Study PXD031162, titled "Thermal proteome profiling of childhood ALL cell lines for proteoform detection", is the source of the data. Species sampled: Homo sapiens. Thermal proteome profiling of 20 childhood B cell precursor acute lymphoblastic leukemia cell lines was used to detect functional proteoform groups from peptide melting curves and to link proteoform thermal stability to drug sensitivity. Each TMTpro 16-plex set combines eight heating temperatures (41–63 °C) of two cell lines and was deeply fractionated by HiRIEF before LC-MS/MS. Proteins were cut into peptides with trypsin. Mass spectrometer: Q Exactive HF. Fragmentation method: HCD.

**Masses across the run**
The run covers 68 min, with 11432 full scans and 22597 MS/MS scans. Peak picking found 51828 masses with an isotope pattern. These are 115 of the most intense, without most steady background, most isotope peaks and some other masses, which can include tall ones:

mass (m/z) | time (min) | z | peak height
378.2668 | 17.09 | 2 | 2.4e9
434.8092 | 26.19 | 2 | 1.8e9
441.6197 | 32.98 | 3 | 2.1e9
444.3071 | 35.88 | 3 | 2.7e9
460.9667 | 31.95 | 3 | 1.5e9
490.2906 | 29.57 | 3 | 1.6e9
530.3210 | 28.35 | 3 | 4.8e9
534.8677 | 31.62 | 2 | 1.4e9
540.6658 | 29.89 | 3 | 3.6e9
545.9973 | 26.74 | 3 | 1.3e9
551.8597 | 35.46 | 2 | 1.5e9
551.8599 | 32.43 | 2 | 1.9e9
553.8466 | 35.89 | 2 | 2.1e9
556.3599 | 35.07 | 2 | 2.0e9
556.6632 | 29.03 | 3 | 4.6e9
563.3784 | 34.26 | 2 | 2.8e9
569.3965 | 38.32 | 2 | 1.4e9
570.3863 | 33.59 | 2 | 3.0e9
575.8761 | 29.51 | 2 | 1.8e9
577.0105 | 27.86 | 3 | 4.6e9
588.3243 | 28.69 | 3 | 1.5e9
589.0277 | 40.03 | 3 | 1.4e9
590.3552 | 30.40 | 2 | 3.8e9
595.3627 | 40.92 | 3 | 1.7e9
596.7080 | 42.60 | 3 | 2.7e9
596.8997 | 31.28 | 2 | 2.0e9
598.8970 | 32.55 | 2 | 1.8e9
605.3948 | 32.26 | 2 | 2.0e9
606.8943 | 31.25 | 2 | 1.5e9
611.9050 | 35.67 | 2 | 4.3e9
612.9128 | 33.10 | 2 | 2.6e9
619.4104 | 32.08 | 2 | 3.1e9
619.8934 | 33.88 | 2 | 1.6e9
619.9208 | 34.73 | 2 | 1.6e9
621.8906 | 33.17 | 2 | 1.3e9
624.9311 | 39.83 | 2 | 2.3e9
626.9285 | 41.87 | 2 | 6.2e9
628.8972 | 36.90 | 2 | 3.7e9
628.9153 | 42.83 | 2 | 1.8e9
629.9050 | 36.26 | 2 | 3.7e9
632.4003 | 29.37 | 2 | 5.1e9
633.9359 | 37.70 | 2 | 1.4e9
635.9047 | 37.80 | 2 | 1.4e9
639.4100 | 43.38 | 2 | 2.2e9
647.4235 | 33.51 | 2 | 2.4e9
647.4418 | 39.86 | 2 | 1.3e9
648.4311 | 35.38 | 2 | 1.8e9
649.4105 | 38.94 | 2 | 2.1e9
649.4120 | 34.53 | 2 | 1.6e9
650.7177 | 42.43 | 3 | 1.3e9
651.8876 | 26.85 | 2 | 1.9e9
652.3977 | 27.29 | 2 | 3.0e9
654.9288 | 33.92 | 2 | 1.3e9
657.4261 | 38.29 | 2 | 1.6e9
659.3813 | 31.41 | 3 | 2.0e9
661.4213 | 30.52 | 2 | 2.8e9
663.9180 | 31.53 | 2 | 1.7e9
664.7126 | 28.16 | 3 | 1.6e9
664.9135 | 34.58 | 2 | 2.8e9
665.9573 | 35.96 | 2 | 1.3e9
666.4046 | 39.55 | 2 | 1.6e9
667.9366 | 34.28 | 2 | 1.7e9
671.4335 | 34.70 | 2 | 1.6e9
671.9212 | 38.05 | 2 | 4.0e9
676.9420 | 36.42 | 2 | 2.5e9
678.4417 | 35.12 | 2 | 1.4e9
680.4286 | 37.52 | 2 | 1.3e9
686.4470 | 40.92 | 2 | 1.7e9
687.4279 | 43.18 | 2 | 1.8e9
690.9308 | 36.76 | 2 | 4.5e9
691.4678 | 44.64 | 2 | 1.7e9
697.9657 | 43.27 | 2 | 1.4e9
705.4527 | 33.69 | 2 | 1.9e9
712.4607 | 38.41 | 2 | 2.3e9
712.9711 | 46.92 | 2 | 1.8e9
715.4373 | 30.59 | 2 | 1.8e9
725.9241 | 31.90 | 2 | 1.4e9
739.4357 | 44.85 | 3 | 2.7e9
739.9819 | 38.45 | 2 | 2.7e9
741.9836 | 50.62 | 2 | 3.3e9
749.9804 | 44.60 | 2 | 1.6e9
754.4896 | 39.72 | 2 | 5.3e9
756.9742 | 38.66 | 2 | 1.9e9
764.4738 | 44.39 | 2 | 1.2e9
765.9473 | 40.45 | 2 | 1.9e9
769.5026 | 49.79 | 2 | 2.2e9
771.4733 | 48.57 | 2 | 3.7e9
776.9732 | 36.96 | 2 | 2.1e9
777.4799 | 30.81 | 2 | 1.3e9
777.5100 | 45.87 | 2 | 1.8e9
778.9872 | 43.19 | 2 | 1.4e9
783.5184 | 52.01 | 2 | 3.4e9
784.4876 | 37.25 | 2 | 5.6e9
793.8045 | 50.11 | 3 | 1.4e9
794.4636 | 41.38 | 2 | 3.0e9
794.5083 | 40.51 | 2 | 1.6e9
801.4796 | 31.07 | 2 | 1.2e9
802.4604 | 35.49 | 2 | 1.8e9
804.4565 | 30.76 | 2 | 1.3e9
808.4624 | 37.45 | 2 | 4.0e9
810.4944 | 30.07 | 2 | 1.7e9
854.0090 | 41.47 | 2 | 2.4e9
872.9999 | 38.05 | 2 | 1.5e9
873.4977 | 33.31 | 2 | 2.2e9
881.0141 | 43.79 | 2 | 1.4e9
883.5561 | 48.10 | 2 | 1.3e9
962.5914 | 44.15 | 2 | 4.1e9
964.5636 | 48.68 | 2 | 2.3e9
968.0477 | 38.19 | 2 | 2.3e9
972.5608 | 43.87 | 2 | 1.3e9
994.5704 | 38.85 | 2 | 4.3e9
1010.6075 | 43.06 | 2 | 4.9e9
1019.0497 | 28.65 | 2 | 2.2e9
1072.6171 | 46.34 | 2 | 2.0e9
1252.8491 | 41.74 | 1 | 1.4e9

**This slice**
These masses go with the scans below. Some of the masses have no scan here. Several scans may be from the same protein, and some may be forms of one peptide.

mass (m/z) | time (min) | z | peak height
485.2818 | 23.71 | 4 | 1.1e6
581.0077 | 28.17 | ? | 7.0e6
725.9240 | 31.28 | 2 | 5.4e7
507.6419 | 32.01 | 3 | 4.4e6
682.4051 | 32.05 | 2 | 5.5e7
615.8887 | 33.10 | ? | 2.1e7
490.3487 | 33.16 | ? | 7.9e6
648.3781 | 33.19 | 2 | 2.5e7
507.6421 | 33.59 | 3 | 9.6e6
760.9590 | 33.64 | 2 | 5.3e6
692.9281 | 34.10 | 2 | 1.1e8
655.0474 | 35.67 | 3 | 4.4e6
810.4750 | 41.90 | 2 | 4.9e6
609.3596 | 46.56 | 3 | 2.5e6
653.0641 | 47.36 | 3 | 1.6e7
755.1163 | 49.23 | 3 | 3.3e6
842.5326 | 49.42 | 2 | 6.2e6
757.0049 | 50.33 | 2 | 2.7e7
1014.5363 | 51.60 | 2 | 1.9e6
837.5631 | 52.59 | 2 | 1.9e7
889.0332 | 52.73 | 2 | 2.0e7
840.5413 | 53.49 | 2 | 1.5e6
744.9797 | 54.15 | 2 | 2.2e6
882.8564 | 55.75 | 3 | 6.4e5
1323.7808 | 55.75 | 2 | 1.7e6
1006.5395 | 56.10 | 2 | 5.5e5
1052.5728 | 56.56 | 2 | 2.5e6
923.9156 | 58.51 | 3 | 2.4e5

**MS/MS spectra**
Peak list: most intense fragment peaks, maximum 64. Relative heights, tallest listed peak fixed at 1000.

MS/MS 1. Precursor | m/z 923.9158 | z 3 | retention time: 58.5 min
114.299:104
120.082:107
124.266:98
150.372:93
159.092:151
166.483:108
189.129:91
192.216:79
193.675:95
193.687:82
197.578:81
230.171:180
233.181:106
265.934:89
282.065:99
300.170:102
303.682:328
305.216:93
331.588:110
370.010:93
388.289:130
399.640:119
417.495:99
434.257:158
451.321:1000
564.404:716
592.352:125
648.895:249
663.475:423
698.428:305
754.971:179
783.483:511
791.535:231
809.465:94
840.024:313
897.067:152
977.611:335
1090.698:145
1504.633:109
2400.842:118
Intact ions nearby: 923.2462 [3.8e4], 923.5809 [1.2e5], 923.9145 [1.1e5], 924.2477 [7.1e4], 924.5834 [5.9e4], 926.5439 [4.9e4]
Candidate sequences:
  (+304.21)-EGK(+304.21)PYLVLGLLWQVIK(+304.21) as its M+1 isotope, 0.99
From: Plastin-2 (LCP1, P13796)
Labelled peaks: 451.321 is y1 | 564.404 is y2 | 783.483 is b9^2+ | 663.475 is y3 | 977.611 is y5 | 840.024 is b10^2+ | 698.428 is b7^2+ | 648.895 is b6^2+ | 791.535 is y4 | 754.971 is b8^2+ | 434.257 is b1 | 159.092 is W immonium | 1090.698 is y6 | 592.352 is b5^2+ | 300.170 is LW internal | 305.216 is tag ion

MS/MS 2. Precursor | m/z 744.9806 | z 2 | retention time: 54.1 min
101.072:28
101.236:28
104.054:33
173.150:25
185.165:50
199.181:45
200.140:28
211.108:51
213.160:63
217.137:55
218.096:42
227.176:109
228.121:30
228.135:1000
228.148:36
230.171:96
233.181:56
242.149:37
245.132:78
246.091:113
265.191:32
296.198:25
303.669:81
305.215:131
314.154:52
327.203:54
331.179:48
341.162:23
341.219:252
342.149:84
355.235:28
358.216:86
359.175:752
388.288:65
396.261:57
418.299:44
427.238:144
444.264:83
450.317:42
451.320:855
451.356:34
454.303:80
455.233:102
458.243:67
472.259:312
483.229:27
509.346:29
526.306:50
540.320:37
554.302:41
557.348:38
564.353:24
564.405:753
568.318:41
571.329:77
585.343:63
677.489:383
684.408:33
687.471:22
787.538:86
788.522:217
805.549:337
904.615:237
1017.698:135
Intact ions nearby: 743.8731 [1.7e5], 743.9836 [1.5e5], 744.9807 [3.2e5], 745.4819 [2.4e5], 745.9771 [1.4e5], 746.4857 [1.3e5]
Candidate sequences:
  LNMILVQILK(+304.21), 0.99
From: Exportin-1 (XPO1, O14980)
Labelled peaks: 228.135 is b2 | 451.320 is y1 | 564.405 is y2 | 359.175 is b3 | 677.489 is y3 | 805.549 is y4 | 472.259 is b4 | 341.219 is LVQ internal | 904.615 is y5 | 788.522 is y4-NH3 | 1017.698 is y6 | 305.215 is tag ion | 246.091 is NM internal | 227.176 is IL internal | 455.233 is b4-NH3 | 787.538 is y4-H2O | 358.216 is MIL internal | 342.149 is b3-NH3 | 444.264 is a4 | 454.303 is ILVQ internal | 245.132 is MI internal | 213.160 is LV internal | 585.343 is b5 | 217.137 is MI-CO internal | 211.108 is b2-NH3 | 185.165 is LV-CO internal | 331.179 is a3 | 199.181 is IL-CO internal | 218.096 is NM-CO internal | 568.318 is b5-NH3 | 557.348 is a5 | 242.149 is QI internal | 684.408 is b6 | 104.054 is M immonium | 101.072 is Q immonium | 200.140 is a2 | 355.235 is QIL internal | 341.162 is b3-H2O

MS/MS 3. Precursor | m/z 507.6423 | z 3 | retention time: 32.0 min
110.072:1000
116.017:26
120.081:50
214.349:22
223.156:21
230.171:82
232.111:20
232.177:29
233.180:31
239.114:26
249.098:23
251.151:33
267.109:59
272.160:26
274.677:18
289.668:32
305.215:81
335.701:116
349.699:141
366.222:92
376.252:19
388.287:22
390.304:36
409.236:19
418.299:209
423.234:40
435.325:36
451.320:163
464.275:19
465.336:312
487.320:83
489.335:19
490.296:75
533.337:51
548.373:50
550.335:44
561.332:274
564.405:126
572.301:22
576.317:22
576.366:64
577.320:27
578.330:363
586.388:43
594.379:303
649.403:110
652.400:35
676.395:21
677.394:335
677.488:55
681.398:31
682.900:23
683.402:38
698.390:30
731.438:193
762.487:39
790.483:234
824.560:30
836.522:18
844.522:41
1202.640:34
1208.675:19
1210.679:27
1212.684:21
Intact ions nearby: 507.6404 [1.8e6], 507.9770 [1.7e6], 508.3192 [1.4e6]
Candidate sequences:
  (+304.21)-LC(+57.02)VLHE(+14.02)K(+304.21), 0.90
From: Albumin (ALB, P02768)
Labelled peaks: 110.072 is H immonium | 578.330 is b2 | 677.394 is b3 | 594.379 is y2 | 790.483 is b4 | 418.299 is b1 | 731.438 is y3 | 451.320 is y1 | 649.403 is a3 | 366.222 is y3^2+ | 305.215 is tag ion | 576.366 is y2-H2O | 550.335 is a2 | 844.522 is y4 | 762.487 is a4 | 390.304 is a1 | 251.151 is LH internal | 223.156 is LH-CO internal | 464.275 is b5^2+

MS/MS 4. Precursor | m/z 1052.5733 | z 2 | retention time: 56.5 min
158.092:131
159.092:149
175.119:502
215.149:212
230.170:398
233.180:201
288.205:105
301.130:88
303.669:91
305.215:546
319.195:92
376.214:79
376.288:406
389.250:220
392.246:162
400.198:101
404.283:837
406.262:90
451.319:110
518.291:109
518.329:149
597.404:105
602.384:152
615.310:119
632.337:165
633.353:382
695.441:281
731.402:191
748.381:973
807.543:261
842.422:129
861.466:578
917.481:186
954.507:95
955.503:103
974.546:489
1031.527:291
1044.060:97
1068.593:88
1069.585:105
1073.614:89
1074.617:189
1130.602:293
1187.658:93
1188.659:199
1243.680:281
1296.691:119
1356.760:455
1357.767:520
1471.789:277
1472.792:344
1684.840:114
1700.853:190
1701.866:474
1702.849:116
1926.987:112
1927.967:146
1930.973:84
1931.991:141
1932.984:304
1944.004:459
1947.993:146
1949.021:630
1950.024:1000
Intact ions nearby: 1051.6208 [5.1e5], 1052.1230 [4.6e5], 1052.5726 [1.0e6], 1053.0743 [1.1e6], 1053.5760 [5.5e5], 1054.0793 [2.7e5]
Candidate sequences:
  (+304.21)-VNDDIIVNWVNETLR, 0.99
From: Plastin-2 (LCP1, P13796)
Labelled peaks: 748.381 is b4 | 404.283 is b1 | 861.466 is b5 | 305.215 is tag ion | 1357.767 is y11 isotope | 175.119 is y1 | 974.546 is b6 | 1356.760 is y11 | 376.288 is a1 | 633.353 is b3 | 1472.792 is b10 | 1130.602 is y9 | 1031.527 is y8 | 1243.680 is y10 | 1471.789 is y12 | 389.250 is y3 | 731.402 is y6 | 1700.853 is y14 | 917.481 is y7 | 632.337 is y5 | 518.329 is b2 | 159.092 is W immonium | 158.092 is y1-NH3 | 842.422 is y14-NH3^2+ | 615.310 is y5-NH3 | 518.291 is y4 | 288.205 is y2 | 400.198 is VNW internal | 1044.060 is precursor-NH3^2+ | 1187.658 is b8 | 1073.614 is b7 | 301.130 is NW internal

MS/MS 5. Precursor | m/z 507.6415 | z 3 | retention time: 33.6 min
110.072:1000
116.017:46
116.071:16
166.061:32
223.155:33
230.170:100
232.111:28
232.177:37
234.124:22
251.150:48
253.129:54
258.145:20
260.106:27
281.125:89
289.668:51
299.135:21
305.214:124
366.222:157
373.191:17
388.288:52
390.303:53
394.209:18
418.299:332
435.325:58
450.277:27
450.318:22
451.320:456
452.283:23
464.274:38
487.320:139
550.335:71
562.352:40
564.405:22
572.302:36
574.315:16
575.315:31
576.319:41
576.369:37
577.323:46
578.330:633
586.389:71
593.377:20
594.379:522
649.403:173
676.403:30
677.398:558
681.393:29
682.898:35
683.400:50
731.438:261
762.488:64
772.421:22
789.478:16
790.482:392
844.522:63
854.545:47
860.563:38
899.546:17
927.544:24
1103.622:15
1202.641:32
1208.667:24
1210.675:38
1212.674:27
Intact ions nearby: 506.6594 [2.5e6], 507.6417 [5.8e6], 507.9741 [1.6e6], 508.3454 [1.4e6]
The same precursor as scan 3, but 2 min later. Shared peaks include scan 3's b3, b4, b5^2+, y1, y2, y3, y3^2+ and y4.
Candidate sequences:
  (+304.21)-LC(+57.02)VLHE(+14.02)K(+304.21), 0.90
From: Albumin (ALB, P02768)
Labelled peaks: 110.072 is H immonium | 578.330 is b2 | 677.398 is b3 | 594.379 is y2 | 451.320 is y1 | 790.482 is b4 | 418.299 is b1 | 731.438 is y3 | 649.403 is a3 | 366.222 is y3^2+ | 305.214 is tag ion | 281.125 is HE(+14.02) internal | 550.335 is a2 | 762.488 is a4 | 844.522 is y4 | 253.129 is HE(+14.02)-CO internal | 390.303 is a1 | 251.150 is LH internal | 464.274 is b5^2+ | 576.369 is y2-H2O | 223.155 is LH-CO internal | 232.111 is C(+57.02)V-CO internal | 260.106 is C(+57.02)V internal | 927.544 is b5 | 394.209 is LHE(+14.02) internal | 899.546 is a5 | 373.191 is C(+57.02)VL internal | 1103.622 is y6

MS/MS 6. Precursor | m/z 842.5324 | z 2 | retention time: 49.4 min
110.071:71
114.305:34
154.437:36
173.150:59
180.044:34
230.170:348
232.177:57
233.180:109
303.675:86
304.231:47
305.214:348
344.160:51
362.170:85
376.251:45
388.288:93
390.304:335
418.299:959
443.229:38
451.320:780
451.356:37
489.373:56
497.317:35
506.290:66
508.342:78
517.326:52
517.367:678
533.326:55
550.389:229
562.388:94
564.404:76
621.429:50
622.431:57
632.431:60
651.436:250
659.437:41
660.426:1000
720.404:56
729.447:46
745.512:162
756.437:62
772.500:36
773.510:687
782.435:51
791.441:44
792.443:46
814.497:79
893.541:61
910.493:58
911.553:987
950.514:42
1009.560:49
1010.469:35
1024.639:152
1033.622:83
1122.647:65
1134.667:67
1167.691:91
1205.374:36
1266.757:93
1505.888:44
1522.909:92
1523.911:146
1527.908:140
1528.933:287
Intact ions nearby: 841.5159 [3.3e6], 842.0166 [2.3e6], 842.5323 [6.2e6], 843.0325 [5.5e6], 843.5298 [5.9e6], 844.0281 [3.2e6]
Candidate sequences:
  (+304.21)-LVE(+14.02)LPYTVK(+304.21), 0.90
From: tRNA N6-adenosine threonylcarbamoyltransferase (OSGEP, Q9NPF4)
Labelled peaks: 660.426 is b3 | 911.553 is y5 | 418.299 is b1 | 451.320 is y1 | 773.510 is b4 | 517.367 is b2 | 305.214 is tag ion | 390.304 is a1 | 651.436 is y3 | 550.389 is y2 | 745.512 is a4 | 1024.639 is y6 | 1266.757 is y8 | 1167.691 is y7 | 362.170 is PYT internal | 1033.622 is b6 | 814.497 is y4 | 1134.667 is b7 | 893.541 is y5-H2O | 632.431 is a3 | 489.373 is a2 | 344.160 is PYT-H2O internal

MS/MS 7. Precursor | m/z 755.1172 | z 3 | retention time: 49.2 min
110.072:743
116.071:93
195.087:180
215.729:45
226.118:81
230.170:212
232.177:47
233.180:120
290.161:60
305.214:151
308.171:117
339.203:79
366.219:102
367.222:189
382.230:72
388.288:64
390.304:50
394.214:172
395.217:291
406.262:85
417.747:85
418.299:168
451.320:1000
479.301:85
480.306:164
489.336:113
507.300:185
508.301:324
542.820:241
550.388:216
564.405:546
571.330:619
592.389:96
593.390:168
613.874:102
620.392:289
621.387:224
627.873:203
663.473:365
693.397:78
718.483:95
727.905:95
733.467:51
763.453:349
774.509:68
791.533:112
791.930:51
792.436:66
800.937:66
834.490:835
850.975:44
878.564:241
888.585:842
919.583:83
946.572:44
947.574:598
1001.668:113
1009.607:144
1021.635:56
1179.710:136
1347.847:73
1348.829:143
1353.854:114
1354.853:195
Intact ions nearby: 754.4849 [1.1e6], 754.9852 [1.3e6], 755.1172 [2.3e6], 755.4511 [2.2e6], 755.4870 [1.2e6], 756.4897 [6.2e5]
Candidate sequences:
  (+304.21)-TTIE(+14.02)AIHGLMSQVIK(+304.21), 0.90
From: COP9 signalosome complex subunit 5 (COPS5, Q92905)
Labelled peaks: 451.320 is y1 | 834.490 is b5 | 110.072 is H immonium | 571.330 is b8^2+ | 947.574 is b6 | 564.405 is y2 | 663.473 is y3 | 763.453 is b4 | 620.392 is b3 | 878.564 is y5 | 542.820 is b7^2+ | 627.873 is b9^2+ | 195.087 is HG internal | 305.214 is tag ion | 1009.607 is y6 | 1179.710 is y8 | 308.171 is IHG internal | 791.533 is y4 | 727.905 is b11-H2O^2+ | 406.262 is b1 | 919.583 is a6 | 693.397 is b10^2+ | 774.509 is y4-NH3 | 792.436 is b12-H2O^2+ isotope | 800.937 is b12^2+ | 791.930 is b12-H2O^2+

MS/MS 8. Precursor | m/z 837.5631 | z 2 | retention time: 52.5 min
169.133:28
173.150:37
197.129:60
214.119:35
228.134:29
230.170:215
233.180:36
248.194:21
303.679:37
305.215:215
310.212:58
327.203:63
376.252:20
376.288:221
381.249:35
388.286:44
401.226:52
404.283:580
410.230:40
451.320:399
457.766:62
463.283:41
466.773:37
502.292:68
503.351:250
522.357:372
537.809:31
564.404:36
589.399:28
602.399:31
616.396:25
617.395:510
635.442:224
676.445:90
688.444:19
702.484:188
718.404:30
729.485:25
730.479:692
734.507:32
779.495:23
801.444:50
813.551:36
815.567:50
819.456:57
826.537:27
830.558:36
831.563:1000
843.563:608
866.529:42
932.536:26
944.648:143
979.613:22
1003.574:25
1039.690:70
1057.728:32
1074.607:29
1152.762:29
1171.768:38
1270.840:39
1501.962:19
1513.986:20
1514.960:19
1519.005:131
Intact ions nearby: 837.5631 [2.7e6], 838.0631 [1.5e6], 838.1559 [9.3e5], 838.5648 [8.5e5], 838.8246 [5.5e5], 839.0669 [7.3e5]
Candidate sequences:
  (+304.21)-VVNIIPVIAK(+304.21), 0.99
From: Neuronal-specific septin-3 (SEPTIN3, Q9UH03)
Labelled peaks: 831.563 is y5 | 730.479 is b4 | 843.563 is b5 | 404.283 is b1 | 617.395 is b3 | 451.320 is y1 | 522.357 is y2 | 503.351 is b2 | 635.442 is y3 | 376.288 is a1 | 305.215 is tag ion | 702.484 is a4 | 944.648 is y6 | 1039.690 is b7 | 327.203 is VNI internal | 197.129 is PV internal | 310.212 is IPV internal | 815.567 is a5 | 1270.840 is y9 | 1171.768 is y8 | 214.119 is VN internal | 381.249 is PVIA internal | 734.507 is y4 | 1057.728 is y7 | 1152.762 is b8 | 228.134 is NI internal | 169.133 is PV-CO internal | 589.399 is a3 | 826.537 is b5-NH3

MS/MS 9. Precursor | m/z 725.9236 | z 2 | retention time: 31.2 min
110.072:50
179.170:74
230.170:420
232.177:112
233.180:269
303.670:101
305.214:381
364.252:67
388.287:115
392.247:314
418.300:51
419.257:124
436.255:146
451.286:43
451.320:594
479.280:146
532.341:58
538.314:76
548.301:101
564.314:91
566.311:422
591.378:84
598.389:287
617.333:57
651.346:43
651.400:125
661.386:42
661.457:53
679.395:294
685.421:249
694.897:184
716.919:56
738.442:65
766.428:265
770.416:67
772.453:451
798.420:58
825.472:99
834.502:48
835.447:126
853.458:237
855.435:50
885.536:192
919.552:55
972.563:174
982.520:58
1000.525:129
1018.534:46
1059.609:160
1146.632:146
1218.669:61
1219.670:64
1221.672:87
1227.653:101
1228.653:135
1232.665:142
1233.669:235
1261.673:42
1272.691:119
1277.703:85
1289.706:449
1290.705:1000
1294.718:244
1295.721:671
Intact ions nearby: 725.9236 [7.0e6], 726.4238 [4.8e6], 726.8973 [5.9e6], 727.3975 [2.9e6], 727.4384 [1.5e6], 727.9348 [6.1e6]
Candidate sequences:
  (+304.21)-SSSISSFK(+304.21), 0.99
From: Plastin-2 (LCP1, P13796)
Labelled peaks: 451.320 is y1 | 772.453 is y4 | 566.311 is b3 | 305.214 is tag ion | 392.247 is b1 | 679.395 is b4 | 598.389 is y2 | 766.428 is b5 | 685.421 is y3 | 853.458 is b6 | 885.536 is y5 | 972.563 is y6 | 1059.609 is y7 | 479.280 is b2 | 1000.525 is b7 | 835.447 is b6-H2O | 651.400 is a4 | 548.301 is b3-H2O | 538.314 is a3 | 364.252 is a1 | 982.520 is b7-H2O | 716.919 is precursor-H2O^2+ | 451.286 is a2 | 661.386 is b4-H2O

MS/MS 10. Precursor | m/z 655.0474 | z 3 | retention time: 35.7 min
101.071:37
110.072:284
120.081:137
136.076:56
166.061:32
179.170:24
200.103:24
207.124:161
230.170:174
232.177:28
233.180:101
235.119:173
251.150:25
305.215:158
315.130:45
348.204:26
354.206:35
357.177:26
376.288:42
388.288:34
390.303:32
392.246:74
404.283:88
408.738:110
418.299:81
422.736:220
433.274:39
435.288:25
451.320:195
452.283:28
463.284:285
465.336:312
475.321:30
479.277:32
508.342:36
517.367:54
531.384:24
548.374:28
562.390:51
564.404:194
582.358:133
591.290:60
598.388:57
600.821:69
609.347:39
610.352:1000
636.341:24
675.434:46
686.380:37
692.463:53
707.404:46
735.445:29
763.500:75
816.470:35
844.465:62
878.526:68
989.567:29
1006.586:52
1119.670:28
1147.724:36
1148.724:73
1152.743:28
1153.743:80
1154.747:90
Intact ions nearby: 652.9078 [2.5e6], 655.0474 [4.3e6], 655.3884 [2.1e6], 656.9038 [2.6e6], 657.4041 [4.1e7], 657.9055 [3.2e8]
Candidate sequences: none found

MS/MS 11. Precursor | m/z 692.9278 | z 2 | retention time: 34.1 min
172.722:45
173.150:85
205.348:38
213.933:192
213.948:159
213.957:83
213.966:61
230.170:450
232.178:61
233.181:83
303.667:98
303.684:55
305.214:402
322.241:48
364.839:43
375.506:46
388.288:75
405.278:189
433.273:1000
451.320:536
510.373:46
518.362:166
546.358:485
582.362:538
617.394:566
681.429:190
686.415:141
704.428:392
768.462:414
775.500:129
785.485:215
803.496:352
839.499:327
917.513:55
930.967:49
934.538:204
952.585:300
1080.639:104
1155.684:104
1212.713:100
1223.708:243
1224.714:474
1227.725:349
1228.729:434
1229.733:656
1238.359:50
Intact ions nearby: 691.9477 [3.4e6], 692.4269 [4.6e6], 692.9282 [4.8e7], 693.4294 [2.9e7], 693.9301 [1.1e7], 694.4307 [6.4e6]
Candidate sequences:
  (+304.21)-QIASVMK(+304.21), 0.99
From: Aspartate aminotransferase, cytoplasmic (GOT1, P17174)
Labelled peaks: 433.273 is b1 | 617.394 is b3 | 582.362 is y2 | 451.320 is y1 | 546.358 is b2 | 768.462 is y4 | 305.214 is tag ion | 704.428 is b4 | 803.496 is b5 | 839.499 is y5 | 952.585 is y6 | 785.485 is b5-H2O | 934.538 is b6 | 681.429 is y3 | 405.278 is a1 | 518.362 is a2 | 686.415 is b4-H2O | 775.500 is a5 | 917.513 is b6-NH3

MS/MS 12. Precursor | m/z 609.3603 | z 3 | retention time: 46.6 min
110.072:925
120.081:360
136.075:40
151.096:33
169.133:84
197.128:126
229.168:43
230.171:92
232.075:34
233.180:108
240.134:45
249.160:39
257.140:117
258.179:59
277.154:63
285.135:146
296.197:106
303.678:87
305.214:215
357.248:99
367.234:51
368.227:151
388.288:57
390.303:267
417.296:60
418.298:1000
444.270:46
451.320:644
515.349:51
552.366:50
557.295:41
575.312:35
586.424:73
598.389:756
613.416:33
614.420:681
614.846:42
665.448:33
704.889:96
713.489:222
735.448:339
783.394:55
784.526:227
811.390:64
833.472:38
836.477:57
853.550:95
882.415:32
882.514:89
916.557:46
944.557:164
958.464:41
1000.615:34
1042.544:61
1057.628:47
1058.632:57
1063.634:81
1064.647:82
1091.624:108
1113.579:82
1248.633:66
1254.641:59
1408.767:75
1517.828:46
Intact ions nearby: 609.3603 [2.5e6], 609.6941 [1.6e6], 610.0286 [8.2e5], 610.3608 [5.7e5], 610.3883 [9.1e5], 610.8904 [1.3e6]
Candidate sequences:
  (+304.21)-LPVVAC(+57.02)FHFK(+304.21), 0.99
From: Ubiquitin carboxyl-terminal hydrolase 27 (USP27X, A6NNY8)
Labelled peaks: 418.298 is b1 | 110.072 is H immonium | 598.389 is y2 | 614.420 is b3 | 451.320 is y1 | 120.081 is F immonium | 735.448 is y3 | 390.303 is a1 | 784.526 is b5 | 713.489 is b4 | 305.214 is tag ion | 944.557 is b6 | 368.227 is y3^2+ | 285.135 is FH internal | 197.128 is PV internal | 257.140 is FH-CO internal | 1091.624 is b7 | 296.197 is PVV internal | 704.889 is y9^2+ | 882.514 is y4 | 169.133 is PV-CO internal | 1113.579 is y6 | 1063.634 is a7 | 1408.767 is y9 | 586.424 is a3 | 1042.544 is y5 | 367.234 is PVVA internal | 515.349 is b2 | 916.557 is a6 | 614.846 is b8^2+ | 557.295 is y6^2+ | 232.075 is AC(+57.02) internal

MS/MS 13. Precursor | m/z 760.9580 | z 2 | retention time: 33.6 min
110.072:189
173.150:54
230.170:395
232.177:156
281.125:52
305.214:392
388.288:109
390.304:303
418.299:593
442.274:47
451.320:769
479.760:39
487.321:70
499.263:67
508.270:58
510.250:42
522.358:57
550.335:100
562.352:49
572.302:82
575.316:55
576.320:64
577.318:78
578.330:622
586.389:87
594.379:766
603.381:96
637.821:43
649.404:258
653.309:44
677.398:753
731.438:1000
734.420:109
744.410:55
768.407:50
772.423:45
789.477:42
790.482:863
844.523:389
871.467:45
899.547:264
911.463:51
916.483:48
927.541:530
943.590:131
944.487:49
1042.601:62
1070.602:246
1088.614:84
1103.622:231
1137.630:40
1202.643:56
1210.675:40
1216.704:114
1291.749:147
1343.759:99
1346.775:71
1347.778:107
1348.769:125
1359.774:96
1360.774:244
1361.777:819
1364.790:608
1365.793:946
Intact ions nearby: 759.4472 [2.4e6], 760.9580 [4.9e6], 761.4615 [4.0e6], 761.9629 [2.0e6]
The same neutral mass as scan 5, at another charge and at about the same time. Recurring here: scan 5's b3, b4, b5, y1, y2, y3, y4 and y6.
Candidate sequences:
  (+304.21)-LC(+57.02)VLHE(+14.02)K(+304.21), 0.90
From: Albumin (ALB, P02768)
Labelled peaks: 731.438 is y3 | 790.482 is b4 | 451.320 is y1 | 594.379 is y2 | 677.398 is b3 | 578.330 is b2 | 418.299 is b1 | 927.541 is b5 | 305.214 is tag ion | 844.523 is y4 | 390.304 is a1 | 899.547 is a5 | 649.404 is a3 | 1070.602 is b6 | 1103.622 is y6 | 110.072 is H immonium | 943.590 is y5 | 550.335 is a2 | 1042.601 is a6 | 281.125 is HE(+14.02) internal | 510.250 is C(+57.02)VLH internal

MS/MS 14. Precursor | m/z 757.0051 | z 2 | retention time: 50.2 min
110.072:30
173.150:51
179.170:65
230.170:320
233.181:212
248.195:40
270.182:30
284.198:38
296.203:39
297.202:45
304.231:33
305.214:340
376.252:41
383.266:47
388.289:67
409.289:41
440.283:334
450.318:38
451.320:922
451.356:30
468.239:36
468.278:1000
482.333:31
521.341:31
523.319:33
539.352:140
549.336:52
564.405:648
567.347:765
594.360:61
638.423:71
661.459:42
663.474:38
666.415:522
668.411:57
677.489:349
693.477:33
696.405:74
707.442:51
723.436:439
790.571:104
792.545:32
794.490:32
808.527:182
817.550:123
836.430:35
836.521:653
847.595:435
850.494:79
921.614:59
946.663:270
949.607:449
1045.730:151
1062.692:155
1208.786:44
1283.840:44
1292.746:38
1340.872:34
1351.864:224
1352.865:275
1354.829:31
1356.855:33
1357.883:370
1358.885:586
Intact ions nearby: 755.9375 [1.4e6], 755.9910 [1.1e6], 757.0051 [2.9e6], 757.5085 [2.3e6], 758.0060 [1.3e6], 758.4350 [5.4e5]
Candidate sequences:
  (+304.21)-YVVGLIIK(+304.21), 0.99
From: Exportin-1 (XPO1, O14980)
Labelled peaks: 468.278 is b1 | 451.320 is y1 | 567.347 is b2 | 836.521 is b5 | 564.405 is y2 | 666.415 is b3 | 949.607 is b6 | 723.436 is b4 | 847.595 is y5 | 677.489 is y3 | 305.214 is tag ion | 440.283 is a1 | 946.663 is y6 | 808.527 is a5 | 1062.692 is b7 | 1045.730 is y7 | 539.352 is a2 | 790.571 is y4 | 638.423 is a3 | 921.614 is a6 | 549.336 is b2-H2O | 383.266 is VGLI internal | 284.198 is GLI internal | 270.182 is VGL internal

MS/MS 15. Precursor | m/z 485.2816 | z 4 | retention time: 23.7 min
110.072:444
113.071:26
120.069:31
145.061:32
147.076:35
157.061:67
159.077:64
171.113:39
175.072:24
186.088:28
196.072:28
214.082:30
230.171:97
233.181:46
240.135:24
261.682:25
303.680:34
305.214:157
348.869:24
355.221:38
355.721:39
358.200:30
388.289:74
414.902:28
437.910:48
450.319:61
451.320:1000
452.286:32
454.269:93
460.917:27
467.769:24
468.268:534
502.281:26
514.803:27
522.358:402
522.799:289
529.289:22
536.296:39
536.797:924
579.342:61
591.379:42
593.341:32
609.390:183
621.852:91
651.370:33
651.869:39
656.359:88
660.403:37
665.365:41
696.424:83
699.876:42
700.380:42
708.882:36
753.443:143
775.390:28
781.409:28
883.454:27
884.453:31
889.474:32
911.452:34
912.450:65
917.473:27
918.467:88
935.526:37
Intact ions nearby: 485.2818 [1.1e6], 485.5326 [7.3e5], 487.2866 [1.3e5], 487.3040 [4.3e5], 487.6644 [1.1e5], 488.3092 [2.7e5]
Candidate sequences:
  (+304.21)-FTRPEHLGSSAK(+304.21), 0.99
From: Ubiquitin carboxyl-terminal hydrolase 27 (USP27X, A6NNY8) (or a close relative)
Labelled peaks: 451.320 is y1 | 536.797 is b6^2+ | 468.268 is b5^2+ | 110.072 is H immonium | 522.358 is y2 | 609.390 is y3 | 305.214 is tag ion | 753.443 is y5 | 621.852 is b8^2+ | 656.359 is b9-H2O^2+ | 696.424 is y4 | 157.061 is SS-H2O internal | 159.077 is SA internal | 700.380 is b10-H2O^2+ isotope | 591.379 is y3-H2O | 699.876 is b10-H2O^2+ | 665.365 is b9^2+ | 171.113 is LG internal | 355.221 is b3^2+ | 935.526 is b5 | 708.882 is b10^2+ | 147.076 is SS-CO internal | 452.286 is b1 | 593.341 is b7^2+ | 145.061 is GS internal | 358.200 is b6^3+ | 414.902 is b8^3+ | 261.682 is y2^2+ | 175.072 is SS internal

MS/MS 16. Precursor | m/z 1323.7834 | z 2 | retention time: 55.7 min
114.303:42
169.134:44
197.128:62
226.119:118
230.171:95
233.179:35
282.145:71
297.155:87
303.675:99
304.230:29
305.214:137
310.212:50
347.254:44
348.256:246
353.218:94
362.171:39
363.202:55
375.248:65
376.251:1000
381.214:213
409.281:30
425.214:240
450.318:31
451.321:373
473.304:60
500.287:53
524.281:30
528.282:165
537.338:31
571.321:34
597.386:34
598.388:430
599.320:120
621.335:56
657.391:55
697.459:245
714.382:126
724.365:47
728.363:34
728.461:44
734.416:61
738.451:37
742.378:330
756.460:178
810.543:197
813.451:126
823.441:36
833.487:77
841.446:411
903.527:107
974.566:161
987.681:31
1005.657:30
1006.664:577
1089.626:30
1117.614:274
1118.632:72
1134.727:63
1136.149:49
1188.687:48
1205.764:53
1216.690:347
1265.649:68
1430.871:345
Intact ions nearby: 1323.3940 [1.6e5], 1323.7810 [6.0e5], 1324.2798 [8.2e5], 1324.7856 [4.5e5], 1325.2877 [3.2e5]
Candidate sequences:
  (+304.21)-APPSVFAE(+14.02)VPQAQPVLVFK(+304.21), 0.90
From: Aspartate aminotransferase, cytoplasmic (GOT1, P17174)
Labelled peaks: 376.251 is b1 | 1006.664 is y6 | 598.388 is y2 | 451.321 is y1 | 1216.690 is b9 | 1430.871 is y10 | 1117.614 is b8 | 348.256 is a1 | 697.459 is y3 | 425.214 is PQAQ internal | 381.214 is PPSV internal | 810.543 is y4 | 756.460 is b5 | 528.282 is PPSVF internal | 974.566 is b7 | 305.214 is tag ion | 599.320 is PPSVFA internal | 226.119 is PQ internal | 903.527 is b6 | 297.155 is PQA internal | 282.145 is PPS internal | 1134.727 is y7 | 197.128 is VP internal | 473.304 is b2 | 621.335 is PQAQPV internal | 657.391 is b4 | 1205.764 is y8 | 310.212 is PVL internal | 1136.149 is y18^2+ | 169.134 is VP-CO internal | 728.461 is a5 | 362.171 is FAE(+14.02) internal | 738.451 is b5-H2O | 1089.626 is a8 | 409.281 is PVLV internal

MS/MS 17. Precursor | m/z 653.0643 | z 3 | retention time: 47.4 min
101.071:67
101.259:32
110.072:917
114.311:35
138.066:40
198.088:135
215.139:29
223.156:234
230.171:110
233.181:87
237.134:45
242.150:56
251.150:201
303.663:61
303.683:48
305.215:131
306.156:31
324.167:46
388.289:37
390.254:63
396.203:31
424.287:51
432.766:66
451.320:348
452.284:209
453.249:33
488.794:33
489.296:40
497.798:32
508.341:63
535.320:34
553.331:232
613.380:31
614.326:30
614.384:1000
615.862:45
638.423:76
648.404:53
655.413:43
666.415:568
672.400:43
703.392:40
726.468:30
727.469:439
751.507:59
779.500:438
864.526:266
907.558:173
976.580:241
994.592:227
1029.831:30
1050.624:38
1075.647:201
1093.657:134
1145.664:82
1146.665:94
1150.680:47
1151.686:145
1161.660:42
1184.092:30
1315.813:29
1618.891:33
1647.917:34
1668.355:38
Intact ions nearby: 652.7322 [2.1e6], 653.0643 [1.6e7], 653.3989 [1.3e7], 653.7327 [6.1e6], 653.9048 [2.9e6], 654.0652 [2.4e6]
Candidate sequences:
  (+304.21)-FTLLQSVHIYK(+304.21), 0.99
From: Small ribosomal subunit protein uS10m (MRPS10, P82664)
Labelled peaks: 614.384 is y2 | 110.072 is H immonium | 666.415 is b3 | 727.469 is y3 | 779.500 is b4 | 451.320 is y1 | 864.526 is y4 | 976.580 is b6-H2O | 223.156 is HI-CO internal | 553.331 is b2 | 994.592 is b6 | 452.284 is b1 | 251.150 is HI internal | 1075.647 is b7-H2O | 907.558 is b5 | 1093.657 is b7 | 305.215 is tag ion | 638.423 is a3 | 101.071 is Q immonium | 432.766 is y4^2+ | 751.507 is a4 | 242.150 is LQ internal | 648.404 is b3-H2O | 424.287 is a1 | 324.167 is SVH internal | 237.134 is VH internal | 615.862 is b8^2+ | 672.400 is b9^2+ | 1161.660 is y7-NH3 | 1050.624 is y6 | 535.320 is b2-H2O | 306.156 is SVH-H2O internal | 215.139 is TL internal

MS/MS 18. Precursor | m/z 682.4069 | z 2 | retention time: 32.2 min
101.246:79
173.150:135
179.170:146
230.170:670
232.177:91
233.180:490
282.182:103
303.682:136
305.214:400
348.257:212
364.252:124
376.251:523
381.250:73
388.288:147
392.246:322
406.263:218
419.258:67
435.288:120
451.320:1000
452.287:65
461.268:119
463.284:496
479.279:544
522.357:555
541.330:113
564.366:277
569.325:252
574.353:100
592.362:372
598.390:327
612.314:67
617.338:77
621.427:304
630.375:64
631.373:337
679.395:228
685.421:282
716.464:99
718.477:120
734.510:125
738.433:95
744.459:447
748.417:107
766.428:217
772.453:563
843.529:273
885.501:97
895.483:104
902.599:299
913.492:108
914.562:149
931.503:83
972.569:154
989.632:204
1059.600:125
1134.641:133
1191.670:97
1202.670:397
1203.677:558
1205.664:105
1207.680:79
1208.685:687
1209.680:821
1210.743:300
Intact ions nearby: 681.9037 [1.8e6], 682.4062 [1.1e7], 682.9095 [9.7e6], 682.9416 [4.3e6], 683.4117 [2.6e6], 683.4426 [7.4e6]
Against scan 9, this peptide measures about 87.03 Da lighter. Shared peaks include scan 9's b1, b2, y1, y2, y3, y4 and y6. Moved by the same mass: scan 9's b4 to 592.362 (b3 here), b5 to 679.395 (b4 here), b6 to 766.428 (b5 here), b7 to 913.492 (b6 here).
Candidate sequences:
  (+304.21)-SSISSFK(+304.21), 0.99
From: Plastin-2 (LCP1, P13796) (or a close relative)
Labelled peaks: 451.320 is y1 | 772.453 is y4 | 479.279 is b2 | 305.214 is tag ion | 592.362 is b3 | 598.390 is y2 | 392.246 is b1 | 685.421 is y3 | 564.366 is a3 | 679.395 is b4 | 766.428 is b5 | 972.569 is y6 | 364.252 is a1 | 461.268 is b2-H2O | 913.492 is b6 | 748.417 is b5-H2O | 895.483 is b6-H2O | 574.353 is b3-H2O | 885.501 is a6 | 738.433 is a5

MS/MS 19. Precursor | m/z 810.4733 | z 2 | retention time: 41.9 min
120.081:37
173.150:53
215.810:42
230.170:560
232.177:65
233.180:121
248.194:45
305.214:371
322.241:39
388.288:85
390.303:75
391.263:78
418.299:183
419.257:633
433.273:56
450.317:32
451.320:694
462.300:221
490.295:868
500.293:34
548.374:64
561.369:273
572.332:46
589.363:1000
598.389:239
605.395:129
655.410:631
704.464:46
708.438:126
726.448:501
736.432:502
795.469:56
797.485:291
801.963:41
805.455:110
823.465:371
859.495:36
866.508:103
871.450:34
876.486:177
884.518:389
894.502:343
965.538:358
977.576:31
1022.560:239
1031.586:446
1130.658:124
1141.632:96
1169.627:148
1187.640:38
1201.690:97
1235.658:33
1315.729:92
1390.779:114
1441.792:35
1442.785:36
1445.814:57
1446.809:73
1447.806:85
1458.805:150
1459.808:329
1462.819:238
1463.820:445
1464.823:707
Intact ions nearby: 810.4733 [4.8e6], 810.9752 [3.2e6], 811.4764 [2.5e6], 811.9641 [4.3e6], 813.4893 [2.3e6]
Candidate sequences:
  (+304.21)-NAVFSAAGFK(+304.21), 0.99
From: Aspartate aminotransferase, cytoplasmic (GOT1, P17174)
Labelled peaks: 589.363 is b3 | 490.295 is b2 | 451.320 is y1 | 419.257 is b1 | 655.410 is y3 | 736.432 is b4 | 726.448 is y4 | 1031.586 is y7 | 884.518 is y6 | 305.214 is tag ion | 823.465 is b5 | 965.538 is b7 | 894.502 is b6 | 797.485 is y5 | 561.369 is a3 | 598.389 is y2 | 1022.560 is b8 | 462.300 is a2 | 876.486 is b6-H2O | 1169.627 is b9 | 708.438 is y4-H2O | 1130.658 is y8 | 805.455 is b5-H2O | 866.508 is y6-H2O | 1201.690 is y9 | 1141.632 is a9 | 391.263 is a1 | 795.469 is a5 | 572.332 is b3-NH3 | 801.963 is precursor-NH3^2+ | 120.081 is F immonium

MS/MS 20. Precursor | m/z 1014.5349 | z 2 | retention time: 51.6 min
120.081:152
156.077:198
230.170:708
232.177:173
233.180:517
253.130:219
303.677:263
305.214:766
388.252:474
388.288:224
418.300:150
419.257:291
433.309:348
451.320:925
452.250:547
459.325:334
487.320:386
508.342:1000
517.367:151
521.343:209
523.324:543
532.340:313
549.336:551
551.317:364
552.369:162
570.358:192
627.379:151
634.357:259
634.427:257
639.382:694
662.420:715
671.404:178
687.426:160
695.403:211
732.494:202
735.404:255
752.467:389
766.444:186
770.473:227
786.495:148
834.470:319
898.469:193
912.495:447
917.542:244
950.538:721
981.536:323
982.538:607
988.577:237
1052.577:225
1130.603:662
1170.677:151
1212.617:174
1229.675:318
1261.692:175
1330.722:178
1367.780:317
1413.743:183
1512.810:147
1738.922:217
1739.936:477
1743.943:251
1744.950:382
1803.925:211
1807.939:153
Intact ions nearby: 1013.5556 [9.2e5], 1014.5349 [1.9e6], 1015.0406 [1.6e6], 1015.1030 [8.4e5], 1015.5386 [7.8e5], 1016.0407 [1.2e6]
Candidate sequences:
  (+304.21)-M(+15.99)VM(+15.99)TVFAC(+57.02)LMGK(+304.21), 0.99
From: Plastin-2 (LCP1, P13796) (or a close relative)
Labelled peaks: 508.342 is y2 | 451.320 is y1 | 305.214 is tag ion | 639.382 is y3 | 1130.603 is y7 | 982.538 is precursor-CH4SO^2+ | 452.250 is b1 | 523.324 is a2 | 912.495 is y5 | 752.467 is y4 | 487.320 is b2-CH4SO | 551.317 is b2 | 433.309 is y1-H2O | 981.536 is b6-CH4SO | 834.470 is b5-CH4SO | 1229.675 is y8 | 634.357 is b3-CH4SO | 735.404 is b4-CH4SO | 1052.577 is b7-CH4SO | 898.469 is b5 | 1330.722 is y9 | 1212.617 is b8-CH4SO | 120.081 is F immonium

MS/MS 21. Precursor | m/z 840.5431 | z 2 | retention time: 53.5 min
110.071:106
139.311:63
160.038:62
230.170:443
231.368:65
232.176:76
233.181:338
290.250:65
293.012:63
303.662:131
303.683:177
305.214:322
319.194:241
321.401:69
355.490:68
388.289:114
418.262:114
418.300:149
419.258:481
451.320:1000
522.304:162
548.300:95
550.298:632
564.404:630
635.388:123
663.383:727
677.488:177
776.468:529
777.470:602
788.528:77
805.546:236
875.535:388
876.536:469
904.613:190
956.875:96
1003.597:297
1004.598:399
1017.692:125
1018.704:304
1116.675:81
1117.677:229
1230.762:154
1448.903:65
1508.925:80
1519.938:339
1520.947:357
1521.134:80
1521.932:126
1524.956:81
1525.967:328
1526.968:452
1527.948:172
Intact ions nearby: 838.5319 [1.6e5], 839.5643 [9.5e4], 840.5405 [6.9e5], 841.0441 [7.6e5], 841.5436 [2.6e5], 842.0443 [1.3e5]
Compared with scan 2, this peptide measures about 191.12 Da heavier. Shared peaks include scan 2's y1, y2, y3, y4, y5 and y6. Shifted by that mass: that scan's b2 to 419.258 (b1 here), b3 to 550.298 (b2 here), b4 to 663.383 (b3 here), b5 to 776.468 (b4 here), b6 to 875.535 (b5 here).
Candidate sequences:
  (+304.21)-NMILVQILK(+304.21), 0.99
From: Exportin-1 (XPO1, O14980)
Labelled peaks: 451.320 is y1 | 663.383 is b3 | 550.298 is b2 | 564.404 is y2 | 776.468 is b4 | 419.258 is b1 | 875.535 is b5 | 305.214 is tag ion | 1003.597 is b6 | 805.546 is y4 | 904.613 is y5 | 677.488 is y3 | 522.304 is a2 | 1017.692 is y6 | 635.388 is a3 | 1116.675 is b7 | 788.528 is y4-NH3

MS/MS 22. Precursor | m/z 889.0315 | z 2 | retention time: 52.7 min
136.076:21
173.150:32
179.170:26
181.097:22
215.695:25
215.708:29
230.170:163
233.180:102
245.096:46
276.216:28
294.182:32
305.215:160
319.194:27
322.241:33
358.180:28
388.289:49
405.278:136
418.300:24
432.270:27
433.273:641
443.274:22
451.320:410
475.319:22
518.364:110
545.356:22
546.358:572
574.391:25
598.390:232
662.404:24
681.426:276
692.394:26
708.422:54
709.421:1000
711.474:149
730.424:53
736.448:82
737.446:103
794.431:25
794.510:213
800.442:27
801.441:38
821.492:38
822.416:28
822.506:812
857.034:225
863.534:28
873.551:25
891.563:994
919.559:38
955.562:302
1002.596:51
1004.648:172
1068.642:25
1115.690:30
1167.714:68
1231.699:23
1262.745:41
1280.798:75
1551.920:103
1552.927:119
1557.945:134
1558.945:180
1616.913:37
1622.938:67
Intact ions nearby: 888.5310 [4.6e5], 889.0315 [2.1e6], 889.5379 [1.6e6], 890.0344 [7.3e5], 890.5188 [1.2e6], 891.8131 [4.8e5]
Candidate sequences:
  (+304.21)-QLYLPM(+15.99)LFK(+304.21), 0.99
From: Exportin-1 (XPO1, O14980)
Labelled peaks: 709.421 is b3 | 891.563 is a5 | 822.506 is b4 | 433.273 is b1 | 546.358 is b2 | 451.320 is y1 | 955.562 is y5 | 681.426 is a3 | 598.390 is y2 | 857.034 is precursor-CH4SO^2+ | 794.510 is a4 | 1004.648 is y6-CH4SO | 305.215 is tag ion | 711.474 is y3 | 405.278 is a1 | 518.364 is a2 | 1280.798 is y8-CH4SO | 1167.714 is y7-CH4SO | 1002.596 is b6-CH4SO | 245.096 is PM(+15.99) internal | 1262.745 is b8-CH4SO | 919.559 is b5 | 358.180 is LPM(+15.99) internal | 692.394 is b3-NH3 | 1068.642 is y6 | 1231.699 is y7 | 136.076 is Y immonium

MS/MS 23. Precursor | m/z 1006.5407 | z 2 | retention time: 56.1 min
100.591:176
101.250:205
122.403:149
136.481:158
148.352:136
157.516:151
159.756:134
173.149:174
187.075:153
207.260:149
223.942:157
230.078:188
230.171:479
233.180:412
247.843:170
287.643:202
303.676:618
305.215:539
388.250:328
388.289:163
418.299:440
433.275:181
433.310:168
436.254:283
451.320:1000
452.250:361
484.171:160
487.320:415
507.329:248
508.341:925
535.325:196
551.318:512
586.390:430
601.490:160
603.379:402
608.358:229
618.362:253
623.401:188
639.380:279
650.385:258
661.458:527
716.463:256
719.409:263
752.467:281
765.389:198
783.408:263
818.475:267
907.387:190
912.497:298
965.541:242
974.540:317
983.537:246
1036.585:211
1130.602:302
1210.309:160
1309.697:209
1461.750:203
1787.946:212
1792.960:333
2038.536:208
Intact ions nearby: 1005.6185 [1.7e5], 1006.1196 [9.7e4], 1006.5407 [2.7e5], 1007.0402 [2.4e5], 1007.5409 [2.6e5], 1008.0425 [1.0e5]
Compared with scan 20, this peptide measures about 15.99 Da lighter. Recurring here: scan 20's b1, b2, y1, y2, y3, y4, y5 and y7.
Candidate sequences:
  (+304.21)-M(+15.99)VMTVFAC(+57.02)LMGK(+304.21), 0.98
From: Plastin-2 (LCP1, P13796) (or a close relative)
Labelled peaks: 451.320 is y1 | 508.341 is y2 | 305.215 is tag ion | 551.318 is b2 | 487.320 is b2-CH4SO | 452.250 is b1 | 974.540 is precursor-CH4SO^2+ | 1130.602 is y7 | 912.497 is y5 | 752.467 is y4 | 639.380 is y3 | 818.475 is b5-CH4SO | 783.408 is b4 | 719.409 is b4-CH4SO | 618.362 is b3-CH4SO | 983.537 is y6 | 965.541 is b6-CH4SO | 1036.585 is b7-CH4SO | 1309.697 is b9-CH4SO | 1461.750 is y10 | 765.389 is b4-H2O | 433.310 is y1-H2O

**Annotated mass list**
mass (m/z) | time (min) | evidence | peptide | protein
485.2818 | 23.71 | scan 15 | (+304.21)-FTRPEHLGSSAK(+304.21) | USP27X (or a close relative)
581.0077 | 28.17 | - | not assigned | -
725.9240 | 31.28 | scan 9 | (+304.21)-SSSISSFK(+304.21) | LCP1
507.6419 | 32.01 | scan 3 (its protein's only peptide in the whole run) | (+304.21)-LC(+57.02)VLHE(+14.02)K(+304.21) | ALB (rests on one peptide)
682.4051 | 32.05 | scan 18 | (+304.21)-SSISSFK(+304.21) | LCP1 (or a close relative)
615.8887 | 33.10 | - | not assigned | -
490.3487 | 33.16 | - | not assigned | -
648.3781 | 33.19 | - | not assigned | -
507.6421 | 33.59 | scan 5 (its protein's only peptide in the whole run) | (+304.21)-LC(+57.02)VLHE(+14.02)K(+304.21) | ALB (rests on one peptide)
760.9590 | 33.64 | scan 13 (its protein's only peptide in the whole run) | (+304.21)-LC(+57.02)VLHE(+14.02)K(+304.21) | ALB (rests on one peptide)
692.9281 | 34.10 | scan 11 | (+304.21)-QIASVMK(+304.21) | GOT1
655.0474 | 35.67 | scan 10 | not assigned | -
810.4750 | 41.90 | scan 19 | (+304.21)-NAVFSAAGFK(+304.21) | GOT1
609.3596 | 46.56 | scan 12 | (+304.21)-LPVVAC(+57.02)FHFK(+304.21) | USP27X
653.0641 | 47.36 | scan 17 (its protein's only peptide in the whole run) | (+304.21)-FTLLQSVHIYK(+304.21) | MRPS10 (rests on one peptide)
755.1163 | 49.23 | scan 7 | (+304.21)-TTIE(+14.02)AIHGLMSQVIK(+304.21) | COPS5
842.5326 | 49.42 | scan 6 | (+304.21)-LVE(+14.02)LPYTVK(+304.21) | OSGEP
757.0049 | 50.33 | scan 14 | (+304.21)-YVVGLIIK(+304.21) | XPO1
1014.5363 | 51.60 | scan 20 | (+304.21)-M(+15.99)VM(+15.99)TVFAC(+57.02)LMGK(+304.21) | LCP1 (or a close relative)
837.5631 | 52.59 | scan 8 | (+304.21)-VVNIIPVIAK(+304.21) | SEPTIN3
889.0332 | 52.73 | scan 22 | (+304.21)-QLYLPM(+15.99)LFK(+304.21) | XPO1
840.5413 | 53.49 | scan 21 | (+304.21)-NMILVQILK(+304.21) | XPO1
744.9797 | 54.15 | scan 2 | LNMILVQILK(+304.21) | XPO1
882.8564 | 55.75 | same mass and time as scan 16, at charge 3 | (+304.21)-APPSVFAE(+14.02)VPQAQPVLVFK(+304.21) | GOT1
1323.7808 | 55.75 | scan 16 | (+304.21)-APPSVFAE(+14.02)VPQAQPVLVFK(+304.21) | GOT1
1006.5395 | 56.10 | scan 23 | (+304.21)-M(+15.99)VMTVFAC(+57.02)LMGK(+304.21) | LCP1 (or a close relative)
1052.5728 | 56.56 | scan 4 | (+304.21)-VNDDIIVNWVNETLR | LCP1
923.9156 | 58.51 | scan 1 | (+304.21)-EGK(+304.21)PYLVLGLLWQVIK(+304.21) as its M+1 isotope | LCP1

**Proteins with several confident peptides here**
- Scans 1, 4, 9, 18, 20 and 23: 5 peptides of Plastin-2 (LCP1, P13796). These scans cover residues 218-233, 516-530, 535-542 and 611-622 of its 627 residues. 2 of the peptides could also come from a close relative.
- Scans 2, 14, 21 and 22: 4 peptides of Exportin-1 (XPO1, O14980). These scans cover residues 105-112, 130-139 and 407-415 of its 1071 residues.
- Scans 11, 16 and 19: 3 peptides of Aspartate aminotransferase, cytoplasmic (GOT1, P17174). These scans cover residues 2-20, 145-154 and 208-214 of its 413 residues.
- Scans 12 and 15: 2 peptides of Ubiquitin carboxyl-terminal hydrolase 27 (USP27X, A6NNY8). These scans cover residues 270-281 and 302-311 of its 438 residues. 1 of the peptides could also come from a close relative.